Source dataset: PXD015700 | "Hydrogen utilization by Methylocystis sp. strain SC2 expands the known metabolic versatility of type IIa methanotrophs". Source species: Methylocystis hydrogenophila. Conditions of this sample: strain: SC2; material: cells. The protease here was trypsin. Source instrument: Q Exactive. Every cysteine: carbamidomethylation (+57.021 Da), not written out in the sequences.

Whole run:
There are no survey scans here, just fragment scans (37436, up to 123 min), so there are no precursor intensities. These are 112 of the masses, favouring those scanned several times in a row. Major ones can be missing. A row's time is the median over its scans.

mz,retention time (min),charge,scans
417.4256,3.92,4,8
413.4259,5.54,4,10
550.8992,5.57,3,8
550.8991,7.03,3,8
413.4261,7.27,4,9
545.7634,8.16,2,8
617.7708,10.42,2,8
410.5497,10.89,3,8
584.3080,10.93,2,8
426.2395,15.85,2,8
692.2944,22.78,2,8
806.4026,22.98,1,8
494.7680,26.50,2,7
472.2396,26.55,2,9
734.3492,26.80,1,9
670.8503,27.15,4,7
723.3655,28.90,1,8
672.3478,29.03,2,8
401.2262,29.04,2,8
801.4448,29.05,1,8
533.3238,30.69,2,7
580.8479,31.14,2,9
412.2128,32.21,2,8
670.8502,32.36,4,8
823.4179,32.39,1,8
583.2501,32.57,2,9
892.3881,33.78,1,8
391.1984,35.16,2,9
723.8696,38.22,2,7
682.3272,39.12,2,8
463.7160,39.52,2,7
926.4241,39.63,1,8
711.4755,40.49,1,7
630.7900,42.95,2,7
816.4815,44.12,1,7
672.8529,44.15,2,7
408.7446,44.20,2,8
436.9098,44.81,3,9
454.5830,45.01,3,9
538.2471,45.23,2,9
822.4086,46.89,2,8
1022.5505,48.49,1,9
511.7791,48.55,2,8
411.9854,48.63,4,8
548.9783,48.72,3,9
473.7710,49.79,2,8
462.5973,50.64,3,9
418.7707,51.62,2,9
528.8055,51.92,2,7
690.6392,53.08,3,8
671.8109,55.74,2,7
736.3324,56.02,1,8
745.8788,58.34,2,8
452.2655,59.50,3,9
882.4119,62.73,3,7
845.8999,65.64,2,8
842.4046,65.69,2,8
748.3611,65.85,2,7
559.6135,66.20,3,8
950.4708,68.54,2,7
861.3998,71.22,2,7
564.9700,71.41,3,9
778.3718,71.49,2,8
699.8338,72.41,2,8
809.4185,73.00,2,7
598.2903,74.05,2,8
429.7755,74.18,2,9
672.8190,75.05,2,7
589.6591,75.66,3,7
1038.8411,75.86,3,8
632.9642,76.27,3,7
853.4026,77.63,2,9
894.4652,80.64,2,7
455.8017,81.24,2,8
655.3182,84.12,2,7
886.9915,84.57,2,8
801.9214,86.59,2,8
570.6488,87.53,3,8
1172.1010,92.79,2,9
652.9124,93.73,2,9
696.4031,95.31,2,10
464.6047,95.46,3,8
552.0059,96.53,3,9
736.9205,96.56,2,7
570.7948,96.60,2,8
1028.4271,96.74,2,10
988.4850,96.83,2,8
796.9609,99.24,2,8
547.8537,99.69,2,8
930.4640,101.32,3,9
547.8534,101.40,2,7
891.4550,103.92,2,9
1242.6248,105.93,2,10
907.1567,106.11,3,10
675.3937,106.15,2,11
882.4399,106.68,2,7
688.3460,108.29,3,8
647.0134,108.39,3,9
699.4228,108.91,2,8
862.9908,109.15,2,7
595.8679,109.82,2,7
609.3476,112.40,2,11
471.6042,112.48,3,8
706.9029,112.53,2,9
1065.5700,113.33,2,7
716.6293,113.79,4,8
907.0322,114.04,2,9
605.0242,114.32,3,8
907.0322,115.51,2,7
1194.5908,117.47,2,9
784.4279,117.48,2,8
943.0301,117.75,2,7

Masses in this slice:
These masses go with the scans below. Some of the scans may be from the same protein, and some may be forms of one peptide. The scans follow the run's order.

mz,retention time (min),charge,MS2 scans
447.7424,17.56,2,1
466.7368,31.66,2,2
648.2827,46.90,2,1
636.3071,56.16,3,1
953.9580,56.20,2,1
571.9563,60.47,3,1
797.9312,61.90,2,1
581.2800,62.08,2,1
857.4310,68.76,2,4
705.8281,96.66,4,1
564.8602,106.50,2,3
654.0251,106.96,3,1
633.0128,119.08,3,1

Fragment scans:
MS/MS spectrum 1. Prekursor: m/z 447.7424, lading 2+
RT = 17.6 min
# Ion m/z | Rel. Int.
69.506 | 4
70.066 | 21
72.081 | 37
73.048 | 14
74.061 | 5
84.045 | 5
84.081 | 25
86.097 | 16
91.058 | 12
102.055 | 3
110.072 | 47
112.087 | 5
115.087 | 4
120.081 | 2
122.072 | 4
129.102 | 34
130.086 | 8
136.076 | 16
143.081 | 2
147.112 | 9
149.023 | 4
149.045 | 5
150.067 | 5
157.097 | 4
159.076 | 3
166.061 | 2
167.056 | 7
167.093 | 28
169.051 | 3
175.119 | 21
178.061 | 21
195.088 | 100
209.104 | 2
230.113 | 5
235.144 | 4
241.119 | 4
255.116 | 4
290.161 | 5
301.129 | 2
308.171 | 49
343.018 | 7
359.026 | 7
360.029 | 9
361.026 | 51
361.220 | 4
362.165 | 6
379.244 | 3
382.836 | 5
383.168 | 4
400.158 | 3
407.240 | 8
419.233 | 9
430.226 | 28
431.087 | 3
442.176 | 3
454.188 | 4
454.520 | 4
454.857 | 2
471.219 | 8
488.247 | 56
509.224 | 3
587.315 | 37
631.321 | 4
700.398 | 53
Assignment: GHLVPSER [near certain, 99%]
Protein: FAD-binding protein (F7D13_13875, A0ABX6ENP6, Methylocystis rosea)
What each peak is:
- 195.088: b2
- 488.247: y4
- 700.398: y6
- 308.171: b3
- 110.072: imm H
- 72.081: imm V
- 587.315: y5
- 167.093: a2
- 70.066: imm P
- 175.119: y1
- 86.097: imm L/I
- 419.233: y7++
- 471.219: y4-NH3
- 407.240: b4
- 84.045: imm E-H2O
- 112.087: imm R-NH3
- 290.161: b3-H2O
- 379.244: a4
- 102.055: imm E

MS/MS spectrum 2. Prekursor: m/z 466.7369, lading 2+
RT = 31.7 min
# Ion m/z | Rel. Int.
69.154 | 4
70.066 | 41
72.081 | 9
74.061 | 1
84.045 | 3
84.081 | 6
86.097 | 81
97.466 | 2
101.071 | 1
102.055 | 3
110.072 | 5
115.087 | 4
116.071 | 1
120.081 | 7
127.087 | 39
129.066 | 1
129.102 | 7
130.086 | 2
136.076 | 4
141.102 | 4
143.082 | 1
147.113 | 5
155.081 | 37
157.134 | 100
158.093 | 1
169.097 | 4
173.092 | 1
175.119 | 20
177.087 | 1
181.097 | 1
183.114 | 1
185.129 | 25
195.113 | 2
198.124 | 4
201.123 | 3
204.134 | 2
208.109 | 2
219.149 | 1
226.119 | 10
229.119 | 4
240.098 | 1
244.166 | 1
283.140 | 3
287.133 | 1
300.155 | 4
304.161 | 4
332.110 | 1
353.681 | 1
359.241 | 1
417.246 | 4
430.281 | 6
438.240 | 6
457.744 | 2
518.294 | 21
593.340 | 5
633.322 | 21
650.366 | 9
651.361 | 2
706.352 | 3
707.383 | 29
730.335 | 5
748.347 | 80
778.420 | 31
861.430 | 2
Assignment: ALDDTIER [near certain, 99%]
Protein: Polyprenyl synthetase family protein (F7D13_04180, A0ABX6EEQ8, Methylocystis rosea)
What each peak is:
- 157.134: a2
- 86.097: imm L/I
- 748.347: y6
- 185.129: b2
- 518.294: y4
- 633.322: y5
- 175.119: y1
- 730.335: y6-H2O
- 417.246: y3
- 304.161: y2
- 229.119: int(LD)
- 300.155: b3
- 84.045: imm E-H2O
- 102.055: imm E
- 201.123: int(LD-CO)
- 861.430: y7
- 287.133: y2-NH3
- 74.061: imm T
- 332.110: int(DDT)
- 158.093: y1-NH3

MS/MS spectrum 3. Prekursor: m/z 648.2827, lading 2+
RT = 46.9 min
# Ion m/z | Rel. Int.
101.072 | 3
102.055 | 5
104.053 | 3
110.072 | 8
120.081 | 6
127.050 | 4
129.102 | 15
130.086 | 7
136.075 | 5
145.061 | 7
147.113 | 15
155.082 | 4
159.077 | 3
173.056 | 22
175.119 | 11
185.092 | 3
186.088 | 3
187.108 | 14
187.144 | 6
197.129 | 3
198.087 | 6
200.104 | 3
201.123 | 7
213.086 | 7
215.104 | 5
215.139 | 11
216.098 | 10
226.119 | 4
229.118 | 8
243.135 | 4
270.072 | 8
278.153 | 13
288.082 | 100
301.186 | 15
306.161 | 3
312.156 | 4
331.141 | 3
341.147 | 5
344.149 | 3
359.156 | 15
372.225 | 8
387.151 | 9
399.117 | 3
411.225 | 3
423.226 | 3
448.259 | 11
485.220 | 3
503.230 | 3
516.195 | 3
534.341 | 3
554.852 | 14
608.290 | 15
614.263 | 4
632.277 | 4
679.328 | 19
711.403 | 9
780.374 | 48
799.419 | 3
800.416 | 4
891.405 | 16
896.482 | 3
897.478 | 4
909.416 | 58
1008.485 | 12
Assignment: DGDVETACGLMK [near certain, 99%]
Protein: Polyprenyl synthetase family protein (F7D13_04180, A0ABX6EEQ8, Methylocystis rosea)
What each peak is:
- 288.082: b3
- 909.416: y8
- 780.374: y7
- 173.056: b2
- 679.328: y6
- 891.405: y8-H2O
- 129.102: y1-H2O
- 147.113: y1
- 608.290: y5
- 359.156: a4
- 187.108: int(DV-CO)
- 278.153: y2
- 1008.485: y9
- 448.259: y4
- 387.151: b4
- 270.072: b3-H2O
- 229.118: int(VE)
- 130.086: y1-NH3
- 201.123: int(VE-CO)
- 145.061: a2
- 215.104: int(DV)
- 102.055: imm E
- 104.053: imm M
- 516.195: b5
- 331.141: int(CGL)

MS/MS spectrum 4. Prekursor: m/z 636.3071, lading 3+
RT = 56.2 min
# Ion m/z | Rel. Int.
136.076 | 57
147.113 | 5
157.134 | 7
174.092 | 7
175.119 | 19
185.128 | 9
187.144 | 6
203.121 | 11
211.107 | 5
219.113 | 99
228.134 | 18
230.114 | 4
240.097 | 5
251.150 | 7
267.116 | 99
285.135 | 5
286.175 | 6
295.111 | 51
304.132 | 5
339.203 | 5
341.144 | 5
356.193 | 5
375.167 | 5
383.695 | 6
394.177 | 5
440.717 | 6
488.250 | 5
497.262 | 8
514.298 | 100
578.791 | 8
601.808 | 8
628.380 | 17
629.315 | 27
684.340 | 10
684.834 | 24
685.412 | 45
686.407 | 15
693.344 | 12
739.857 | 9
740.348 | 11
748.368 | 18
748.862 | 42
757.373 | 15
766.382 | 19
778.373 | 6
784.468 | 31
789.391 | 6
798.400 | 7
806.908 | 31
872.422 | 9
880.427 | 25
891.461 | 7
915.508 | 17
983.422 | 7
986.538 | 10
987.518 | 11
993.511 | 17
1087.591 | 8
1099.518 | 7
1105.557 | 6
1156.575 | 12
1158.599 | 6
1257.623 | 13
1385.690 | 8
Assignment: YMVQQTYLNHDPIER [near certain, 99%]
Protein: Uncharacterized protein (EHO51_09580, A0A3G8M6Z5, Methylocystis rosea)
What each peak is:
- 514.298: y4
- 267.116: a2
- 136.076: imm Y
- 295.111: b2
- 748.862: y12-NH3++
- 806.908: y13++
- 880.427: y7
- 684.834: y11-NH3++
- 175.119: y1
- 766.382: y6
- 228.134: int(VQ)
- 748.368: y6-H2O
- 993.511: y8
- 757.373: y12++
- 1257.623: y10
- 693.344: y11++
- 1156.575: y9
- 684.340: y11-H2O++
- 872.422: y14++
- 578.791: y9++
- 1385.690: y11
- 497.262: y8++
- 798.400: y13-NH3++
- 383.695: y6++
- 440.717: y7++
- 394.177: b3
- 488.250: y8-H2O++
- 356.193: int(VQQ)
- 230.114: int(QT)

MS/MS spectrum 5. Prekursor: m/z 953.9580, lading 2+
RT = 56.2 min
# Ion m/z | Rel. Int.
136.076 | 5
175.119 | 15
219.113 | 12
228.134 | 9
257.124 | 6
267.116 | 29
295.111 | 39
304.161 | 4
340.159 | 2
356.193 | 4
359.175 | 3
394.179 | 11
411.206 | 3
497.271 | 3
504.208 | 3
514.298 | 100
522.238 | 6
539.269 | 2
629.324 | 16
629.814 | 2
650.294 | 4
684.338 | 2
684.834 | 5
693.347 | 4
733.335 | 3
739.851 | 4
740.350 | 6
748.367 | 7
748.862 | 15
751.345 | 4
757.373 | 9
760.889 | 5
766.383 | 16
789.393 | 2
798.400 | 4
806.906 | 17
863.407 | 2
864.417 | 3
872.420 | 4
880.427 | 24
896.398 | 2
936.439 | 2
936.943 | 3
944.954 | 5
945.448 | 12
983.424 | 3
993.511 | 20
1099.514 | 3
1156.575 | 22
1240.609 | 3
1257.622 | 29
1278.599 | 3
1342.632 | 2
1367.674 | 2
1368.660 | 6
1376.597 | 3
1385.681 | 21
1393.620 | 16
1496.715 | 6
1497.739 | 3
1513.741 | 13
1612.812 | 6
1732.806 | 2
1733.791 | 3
The same neutral mass as scan 4, in a different charge state and at about the same time. The peaks in common include scan 4's y8, y9, y10, y11, y11++, y12++, y13++ and y14++.
Assignment: YMVQQTYLNHDPIER [near certain, 99%]
Protein: Uncharacterized protein (EHO51_09580, A0A3G8M6Z5, Methylocystis rosea)
What each peak is:
- 514.298: y4
- 295.111: b2
- 267.116: a2
- 1257.622: y10
- 880.427: y7
- 1156.575: y9
- 1385.681: y11
- 993.511: y8
- 806.906: y13++
- 1393.620: b11
- 629.324: y5
- 766.383: y6
- 748.862: y12-NH3++
- 175.119: y1
- 1513.741: y12
- 945.448: precursor-NH3++
- 394.179: b3
- 228.134: int(VQ)
- 757.373: y12++
- 748.367: y6-H2O
- 1368.660: y11-NH3
- 522.238: b4
- 1496.715: y12-NH3
- 1612.812: y13
- 257.124: int(QQ)
- 136.076: imm Y
- 944.954: precursor-H2O++
- 684.834: y11-NH3++
- 650.294: b5
- 872.420: y14++
- 751.345: b6
- 798.400: y13-NH3++
- 356.193: int(VQQ)
- 693.347: y11++
- 304.161: y2
- 1376.597: b11-NH3
- 733.335: b6-H2O
- 497.271: y4-NH3
- 1278.599: b10
- 359.175: int(MVQ)
- 863.407: y7-NH3
- 896.398: b7-H2O
- 1367.674: y11-H2O
- 1732.806: b14
- 684.338: y11-H2O++

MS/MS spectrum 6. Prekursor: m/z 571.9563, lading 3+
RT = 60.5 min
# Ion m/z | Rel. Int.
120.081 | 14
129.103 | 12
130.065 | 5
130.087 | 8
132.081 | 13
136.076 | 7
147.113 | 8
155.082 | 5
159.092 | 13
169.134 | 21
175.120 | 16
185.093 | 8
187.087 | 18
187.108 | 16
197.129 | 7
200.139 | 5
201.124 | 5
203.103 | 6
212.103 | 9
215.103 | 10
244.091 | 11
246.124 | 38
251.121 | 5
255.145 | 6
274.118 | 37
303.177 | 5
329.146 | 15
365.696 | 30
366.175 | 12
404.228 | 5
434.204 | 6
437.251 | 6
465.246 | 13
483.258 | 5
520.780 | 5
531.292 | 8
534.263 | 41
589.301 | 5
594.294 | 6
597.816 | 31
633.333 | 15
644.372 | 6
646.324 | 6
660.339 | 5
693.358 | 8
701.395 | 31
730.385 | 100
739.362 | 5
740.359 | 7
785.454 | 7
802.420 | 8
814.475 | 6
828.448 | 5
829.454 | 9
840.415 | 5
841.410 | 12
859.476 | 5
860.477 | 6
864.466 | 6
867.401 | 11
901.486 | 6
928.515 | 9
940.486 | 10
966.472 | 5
Assignment: SWLDPGTQVPVGSTNR [very likely, 90%]
Protein: Uncharacterized protein (EHO51_09580, A0A3G8M6Z5, Methylocystis rosea)
What each peak is:
- 730.385: y7
- 534.263: y5
- 246.124: a2
- 274.118: b2
- 597.816: y12-H2O++
- 365.696: y7++
- 169.134: int(VP-CO)
- 175.120: y1
- 633.333: y6
- 159.092: imm W
- 867.401: b8-H2O
- 940.486: y9-NH3
- 829.454: y8
- 197.129: int(VP)
- 155.082: int(PG)
- 966.472: b9-H2O
- 520.780: y10-H2O++
- 483.258: int(PGTQV)
Apparently also in the isolation window: DVNLGLVEQR [z=2] - b2 215.103, y2 303.177, b3 329.146, y4 531.292, y5 644.372, y6 701.395, y7 814.475

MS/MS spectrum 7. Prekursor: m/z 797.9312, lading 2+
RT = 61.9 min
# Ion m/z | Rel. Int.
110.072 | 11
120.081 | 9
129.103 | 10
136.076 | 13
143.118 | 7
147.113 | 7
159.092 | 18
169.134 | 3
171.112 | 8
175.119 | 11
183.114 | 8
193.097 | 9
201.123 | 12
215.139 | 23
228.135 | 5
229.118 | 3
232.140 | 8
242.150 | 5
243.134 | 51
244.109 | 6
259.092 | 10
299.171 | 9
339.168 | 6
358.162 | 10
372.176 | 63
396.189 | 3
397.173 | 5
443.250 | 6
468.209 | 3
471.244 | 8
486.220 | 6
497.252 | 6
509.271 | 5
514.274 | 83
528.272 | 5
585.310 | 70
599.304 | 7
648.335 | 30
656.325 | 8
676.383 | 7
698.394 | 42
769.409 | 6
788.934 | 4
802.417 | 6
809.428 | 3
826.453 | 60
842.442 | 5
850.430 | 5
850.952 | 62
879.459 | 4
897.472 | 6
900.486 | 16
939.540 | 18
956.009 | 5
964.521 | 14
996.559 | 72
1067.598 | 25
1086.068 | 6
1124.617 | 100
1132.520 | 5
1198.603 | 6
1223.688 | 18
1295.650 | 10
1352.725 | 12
Assignment: no confident match

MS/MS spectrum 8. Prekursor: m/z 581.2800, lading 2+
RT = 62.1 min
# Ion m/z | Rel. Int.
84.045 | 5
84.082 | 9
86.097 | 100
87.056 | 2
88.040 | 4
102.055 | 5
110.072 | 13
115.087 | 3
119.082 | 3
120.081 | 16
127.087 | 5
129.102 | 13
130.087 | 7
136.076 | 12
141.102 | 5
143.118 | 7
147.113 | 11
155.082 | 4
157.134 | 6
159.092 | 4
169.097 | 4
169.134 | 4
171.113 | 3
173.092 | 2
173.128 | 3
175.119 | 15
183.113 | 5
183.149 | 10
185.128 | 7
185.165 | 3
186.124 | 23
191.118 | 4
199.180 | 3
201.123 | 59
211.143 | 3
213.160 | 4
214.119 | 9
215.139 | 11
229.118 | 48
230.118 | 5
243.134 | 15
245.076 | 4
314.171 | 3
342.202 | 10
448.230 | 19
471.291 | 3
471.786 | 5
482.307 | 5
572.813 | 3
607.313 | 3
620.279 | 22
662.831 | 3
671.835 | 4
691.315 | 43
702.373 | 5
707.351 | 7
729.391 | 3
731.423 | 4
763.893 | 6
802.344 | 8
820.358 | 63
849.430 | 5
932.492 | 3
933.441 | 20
Assignment: DLIEAGDSWR [near certain, 99%]
Protein: FAD-binding protein (F7D13_13875, A0ABX6ENP6, Methylocystis rosea)
What each peak is:
- 86.097: imm L/I
- 820.358: y7
- 201.123: a2
- 229.118: b2
- 691.315: y6
- 620.279: y5
- 933.441: y8
- 448.230: y3
- 243.134: int(IE)
- 175.119: y1
- 215.139: int(IE-CO)
- 342.202: b3
- 802.344: y7-H2O
- 84.045: imm E-H2O
- 102.055: imm E
- 159.092: imm W
- 88.040: a1
- 314.171: int(IEA)

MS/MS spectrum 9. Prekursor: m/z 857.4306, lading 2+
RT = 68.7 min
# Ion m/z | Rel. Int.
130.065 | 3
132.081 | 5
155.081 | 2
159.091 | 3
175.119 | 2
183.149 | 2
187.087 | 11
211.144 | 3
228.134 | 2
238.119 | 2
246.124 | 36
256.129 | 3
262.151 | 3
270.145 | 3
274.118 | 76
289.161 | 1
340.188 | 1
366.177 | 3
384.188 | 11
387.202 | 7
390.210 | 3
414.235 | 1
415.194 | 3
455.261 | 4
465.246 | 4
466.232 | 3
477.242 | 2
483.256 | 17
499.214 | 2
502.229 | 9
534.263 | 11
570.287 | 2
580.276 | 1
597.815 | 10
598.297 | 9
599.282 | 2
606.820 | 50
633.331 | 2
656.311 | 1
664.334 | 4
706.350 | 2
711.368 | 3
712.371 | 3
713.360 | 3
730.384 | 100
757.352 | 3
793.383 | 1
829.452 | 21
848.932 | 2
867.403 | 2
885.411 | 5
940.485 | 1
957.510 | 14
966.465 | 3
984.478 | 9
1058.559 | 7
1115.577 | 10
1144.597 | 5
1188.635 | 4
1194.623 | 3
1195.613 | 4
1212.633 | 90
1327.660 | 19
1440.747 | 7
The same neutral mass as scan 6, at another charge, but 8 min later. The peaks in common include that scan's b2, y1, y5, y6, y7 and y8.
Assignment: SWLDPGTQVPVGSTNR [near certain, 99%]
Protein: Uncharacterized protein (EHO51_09580, A0A3G8M6Z5, Methylocystis rosea)
What each peak is:
- 730.384: y7
- 1212.633: y12
- 274.118: b2
- 606.820: y12++
- 246.124: a2
- 829.452: y8
- 1327.660: y13
- 483.256: int(PGTQV)
- 957.510: y9
- 534.263: y5
- 384.188: int(PGTQ)
- 1115.577: y11
- 597.815: y12-H2O++
- 984.478: b9
- 502.229: b4
- 1440.747: y14
- 387.202: b3
- 1058.559: y10
- 885.411: b8
- 1195.613: y12-NH3
- 664.334: y13++
- 757.352: b7
- 713.360: y7-NH3
- 1194.623: y12-H2O
- 415.194: int(WLD)
- 390.210: y3
- 159.091: imm W
- 256.129: int(PGT)
- 712.371: y7-H2O
- 966.465: b9-H2O
- 155.081: int(PG)
- 175.119: y1
- 477.242: y4
- 238.119: int(PGT-H2O)
- 599.282: b5
- 633.331: y6
- 228.134: int(QV)
- 867.403: b8-H2O
- 940.485: y9-NH3
- 289.161: y2

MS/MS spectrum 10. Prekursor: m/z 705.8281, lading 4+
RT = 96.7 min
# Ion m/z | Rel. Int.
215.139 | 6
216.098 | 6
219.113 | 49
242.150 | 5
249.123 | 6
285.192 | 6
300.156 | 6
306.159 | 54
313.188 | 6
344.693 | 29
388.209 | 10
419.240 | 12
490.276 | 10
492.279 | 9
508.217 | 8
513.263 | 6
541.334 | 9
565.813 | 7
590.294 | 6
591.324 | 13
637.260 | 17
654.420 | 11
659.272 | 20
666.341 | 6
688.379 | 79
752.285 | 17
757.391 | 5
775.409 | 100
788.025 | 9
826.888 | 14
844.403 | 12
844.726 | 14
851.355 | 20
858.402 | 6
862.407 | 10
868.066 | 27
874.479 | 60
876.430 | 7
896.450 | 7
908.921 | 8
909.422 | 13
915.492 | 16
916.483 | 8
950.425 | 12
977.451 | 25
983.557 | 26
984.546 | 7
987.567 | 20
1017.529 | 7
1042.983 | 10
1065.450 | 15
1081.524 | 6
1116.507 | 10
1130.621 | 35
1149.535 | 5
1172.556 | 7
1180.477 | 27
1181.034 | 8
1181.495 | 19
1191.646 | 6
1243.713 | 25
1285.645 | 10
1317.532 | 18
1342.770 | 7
Assignment: FAAGIEFMHTATLLHDDVVDESDMR [near certain, 99%]
Protein: Polyprenyl synthetase family protein (F7D13_04180, A0ABX6EEQ8, Methylocystis rosea)
What each peak is:
- 306.159: y2
- 219.113: b2
- 1180.477: y10
- 868.066: y23+++
- 977.451: y17++
- 851.355: y7
- 659.272: y11++
- 1317.532: y11
- 752.285: y6
- 637.260: y5
- 1065.450: y9
- 909.422: y16++ 13C
- 950.425: y8
- 1116.507: y19++
- 908.921: y16++
- 1181.034: y20++
- 508.217: y4
- 858.402: y15++
- 313.188: int(AAGI)
- 300.156: int(GIE)
- 242.150: int(AGI)
Apparently also in the isolation window: KIDALLGSQGFLVSPTAPFR [z=3] - y3 419.240, y4 490.276, b5 541.334, y5 591.324, b6 654.420, y6 688.379, y7 775.409, y8 874.479, b10 983.557, y9 987.567, b11 1130.621, y11 1191.646, b13 1342.770

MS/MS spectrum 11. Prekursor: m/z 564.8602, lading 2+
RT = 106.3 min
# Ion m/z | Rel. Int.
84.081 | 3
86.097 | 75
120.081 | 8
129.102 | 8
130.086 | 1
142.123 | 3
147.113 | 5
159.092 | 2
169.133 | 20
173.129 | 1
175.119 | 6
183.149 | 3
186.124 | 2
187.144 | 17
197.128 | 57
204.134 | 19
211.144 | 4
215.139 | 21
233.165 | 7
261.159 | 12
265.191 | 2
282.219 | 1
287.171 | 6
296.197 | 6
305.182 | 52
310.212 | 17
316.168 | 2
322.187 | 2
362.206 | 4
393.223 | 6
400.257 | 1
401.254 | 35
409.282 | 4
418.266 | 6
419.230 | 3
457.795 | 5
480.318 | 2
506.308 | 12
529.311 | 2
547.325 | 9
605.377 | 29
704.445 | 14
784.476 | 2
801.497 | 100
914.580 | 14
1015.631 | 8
Assignment: ITLPVVLAFR [near certain, 99%]
Protein: Polyprenyl synthetase family protein (F7D13_04180, A0ABX6EEQ8, Methylocystis rosea)
What each peak is:
- 801.497: y7
- 86.097: imm L/I
- 197.128: b2-H2O
- 401.254: y7++
- 605.377: y5
- 215.139: b2
- 187.144: a2
- 310.212: b3-H2O
- 914.580: y8
- 704.445: y6
- 506.308: y4
- 1015.631: y9
- 120.081: imm F
- 296.197: int(PVV)
- 393.223: y3
- 175.119: y1
- 457.795: y8++
- 409.282: int(LPVV)
- 211.144: int(LP)
- 183.149: int(LP-CO)
- 322.187: y2
- 784.476: y7-NH3
- 480.318: int(PVVLA)

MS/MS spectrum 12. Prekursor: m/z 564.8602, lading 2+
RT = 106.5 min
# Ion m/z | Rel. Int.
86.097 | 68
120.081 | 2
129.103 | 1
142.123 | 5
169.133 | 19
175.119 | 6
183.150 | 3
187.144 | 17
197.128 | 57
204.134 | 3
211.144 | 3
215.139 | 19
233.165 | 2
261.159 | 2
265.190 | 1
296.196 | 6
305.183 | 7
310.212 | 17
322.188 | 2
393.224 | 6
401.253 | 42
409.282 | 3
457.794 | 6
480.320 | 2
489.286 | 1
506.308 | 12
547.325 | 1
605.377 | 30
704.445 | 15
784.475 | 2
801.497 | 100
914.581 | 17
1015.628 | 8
Same precursor as scan 11 and at about the same time. Recurring here: scan 11's y4, y5, y6, y7, y7++, y8, y8++ and y9.
Assignment: ITLPVVLAFR [near certain, 99%]
Protein: Polyprenyl synthetase family protein (F7D13_04180, A0ABX6EEQ8, Methylocystis rosea)
What each peak is:
- 801.497: y7
- 86.097: imm L/I
- 197.128: b2-H2O
- 401.253: y7++
- 605.377: y5
- 215.139: b2
- 914.581: y8
- 187.144: a2
- 310.212: b3-H2O
- 704.445: y6
- 506.308: y4
- 1015.628: y9
- 457.794: y8++
- 296.196: int(PVV)
- 393.224: y3
- 175.119: y1
- 211.144: int(LP)
- 409.282: int(LPVV)
- 183.150: int(LP-CO)
- 322.188: y2
- 120.081: imm F
- 480.320: int(PVVLA)
- 784.475: y7-NH3
- 489.286: y4-NH3

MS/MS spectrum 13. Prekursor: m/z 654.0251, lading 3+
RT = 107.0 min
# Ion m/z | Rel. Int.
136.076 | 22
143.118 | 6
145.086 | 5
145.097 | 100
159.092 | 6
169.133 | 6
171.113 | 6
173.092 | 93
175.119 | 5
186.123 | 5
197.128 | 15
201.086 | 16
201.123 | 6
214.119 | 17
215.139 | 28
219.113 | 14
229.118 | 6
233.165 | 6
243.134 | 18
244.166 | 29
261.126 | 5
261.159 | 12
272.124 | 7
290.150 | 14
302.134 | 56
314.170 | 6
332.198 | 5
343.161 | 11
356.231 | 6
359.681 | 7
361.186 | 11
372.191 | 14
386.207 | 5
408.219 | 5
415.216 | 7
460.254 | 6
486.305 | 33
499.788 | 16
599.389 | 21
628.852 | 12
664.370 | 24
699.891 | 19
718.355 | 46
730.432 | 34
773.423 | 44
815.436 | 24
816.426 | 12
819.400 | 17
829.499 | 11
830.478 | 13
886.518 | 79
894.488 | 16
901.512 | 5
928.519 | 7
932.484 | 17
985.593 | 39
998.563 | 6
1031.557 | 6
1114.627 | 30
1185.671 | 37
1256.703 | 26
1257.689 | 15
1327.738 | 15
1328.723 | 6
Assignment: TAELFAAAAEVGVMLGGKPK [near certain, 99%]
Protein: Polyprenyl synthetase family protein (F7D13_04180, A0ABX6EEQ8, Methylocystis rosea)
What each peak is:
- 145.097: a2
- 173.092: b2
- 886.518: y9
- 302.134: b3
- 773.423: y16++
- 985.593: y10
- 1185.671: y12
- 730.432: y7
- 486.305: y5
- 1114.627: y11
- 244.166: y2
- 215.139: int(EL-CO)
- 1256.703: y13
- 664.370: y14++
- 599.389: y6
- 699.891: y15++
- 243.134: int(EL)
- 214.119: int(AAA)
- 201.086: int(AE)
- 894.488: y18++
- 1327.738: y14
- 290.150: int(FAA)
- 219.113: int(FA)
- 628.852: y13++
- 261.159: int(LF)
- 829.499: y8
- 361.186: int(FAAA)
- 343.161: int(AAAE)
- 272.124: int(AAE)
- 415.216: b4
- 229.118: int(EV)
- 314.170: int(AEL)
- 171.113: int(LG)
- 143.118: int(LG-CO)
- 233.165: int(LF-CO)
- 201.123: int(EV-CO)
- 356.231: int(LGGK)
- 332.198: int(LFA)
- 186.123: int(GK)

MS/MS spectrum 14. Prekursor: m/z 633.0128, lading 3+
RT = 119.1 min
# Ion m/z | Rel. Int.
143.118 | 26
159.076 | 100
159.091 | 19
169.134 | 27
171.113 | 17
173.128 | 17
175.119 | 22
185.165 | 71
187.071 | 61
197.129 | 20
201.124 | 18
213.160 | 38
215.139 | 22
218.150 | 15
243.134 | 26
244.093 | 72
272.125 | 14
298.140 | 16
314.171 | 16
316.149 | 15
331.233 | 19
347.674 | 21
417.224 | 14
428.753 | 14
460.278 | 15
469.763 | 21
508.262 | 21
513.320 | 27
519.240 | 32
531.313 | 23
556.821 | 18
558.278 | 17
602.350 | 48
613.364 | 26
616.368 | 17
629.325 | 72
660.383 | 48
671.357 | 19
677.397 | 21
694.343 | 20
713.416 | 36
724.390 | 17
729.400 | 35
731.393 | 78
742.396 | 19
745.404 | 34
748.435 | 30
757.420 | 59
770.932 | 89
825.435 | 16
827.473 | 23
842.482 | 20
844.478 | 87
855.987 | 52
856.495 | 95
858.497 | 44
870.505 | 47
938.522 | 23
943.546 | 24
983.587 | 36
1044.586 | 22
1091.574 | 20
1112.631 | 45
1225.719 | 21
Assignment: DAGLDSLLELIKPDLER [near certain, 99%]
Protein: Polyprenyl synthetase family protein (F7D13_04180, A0ABX6EEQ8, Methylocystis rosea)
What each peak is:
- 159.076: a2
- 856.495: y15++ 13C
- 770.932: y13++
- 244.093: b3
- 629.325: y5
- 187.071: b2
- 757.420: y6
- 855.987: y15++
- 870.505: y7
- 1112.631: y9
- 713.416: y12++
- 983.587: y8
- 613.364: y10++
- 827.473: y14++
- 175.119: y1
- 1225.719: y10
- 556.821: y9++
- 298.140: int(LDS-H2O)
- 316.149: int(LDS)

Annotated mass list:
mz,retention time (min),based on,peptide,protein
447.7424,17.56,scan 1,GHLVPSER,FAD-binding protein (A0ABX6ENP6)
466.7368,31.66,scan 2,ALDDTIER,Polyprenyl synthetase family protein (A0ABX6EEQ8)
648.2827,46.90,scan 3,DGDVETACGLMK,Polyprenyl synthetase family protein (A0ABX6EEQ8)
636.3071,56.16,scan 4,YMVQQTYLNHDPIER,Uncharacterized protein (A0A3G8M6Z5)
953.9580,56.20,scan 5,YMVQQTYLNHDPIER,Uncharacterized protein (A0A3G8M6Z5)
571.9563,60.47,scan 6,SWLDPGTQVPVGSTNR,Uncharacterized protein (A0A3G8M6Z5)
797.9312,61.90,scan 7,unknown,-
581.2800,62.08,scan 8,DLIEAGDSWR,FAD-binding protein (A0ABX6ENP6)
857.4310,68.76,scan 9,SWLDPGTQVPVGSTNR,Uncharacterized protein (A0A3G8M6Z5)
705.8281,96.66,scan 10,FAAGIEFMHTATLLHDDVVDESDMR,Polyprenyl synthetase family protein (A0ABX6EEQ8)
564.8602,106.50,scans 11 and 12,ITLPVVLAFR,Polyprenyl synthetase family protein (A0ABX6EEQ8)
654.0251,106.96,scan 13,TAELFAAAAEVGVMLGGKPK,Polyprenyl synthetase family protein (A0ABX6EEQ8)
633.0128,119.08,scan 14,DAGLDSLLELIKPDLER,Polyprenyl synthetase family protein (A0ABX6EEQ8)

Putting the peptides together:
- Scans 1 and 8: 2 peptides of FAD-binding protein (F7D13_13875, A0ABX6ENP6, Methylocystis rosea). These scans cover residues 170-177 and 268-277 of its 394 residues.
- Scans 2, 3, 10, 11, 12, 13 and 14: 6 peptides of Polyprenyl synthetase family protein (F7D13_04180, A0ABX6EEQ8, Methylocystis rosea). These scans cover residues 12-28, 81-105, 183-202, 248-257, 278-289 and 293-300 of its 336 residues.
- Scans 4, 5, 6 and 9: 2 peptides of Uncharacterized protein (EHO51_09580, A0A3G8M6Z5, Methylocystis rosea). These scans cover residues 48-78 of its 112 residues.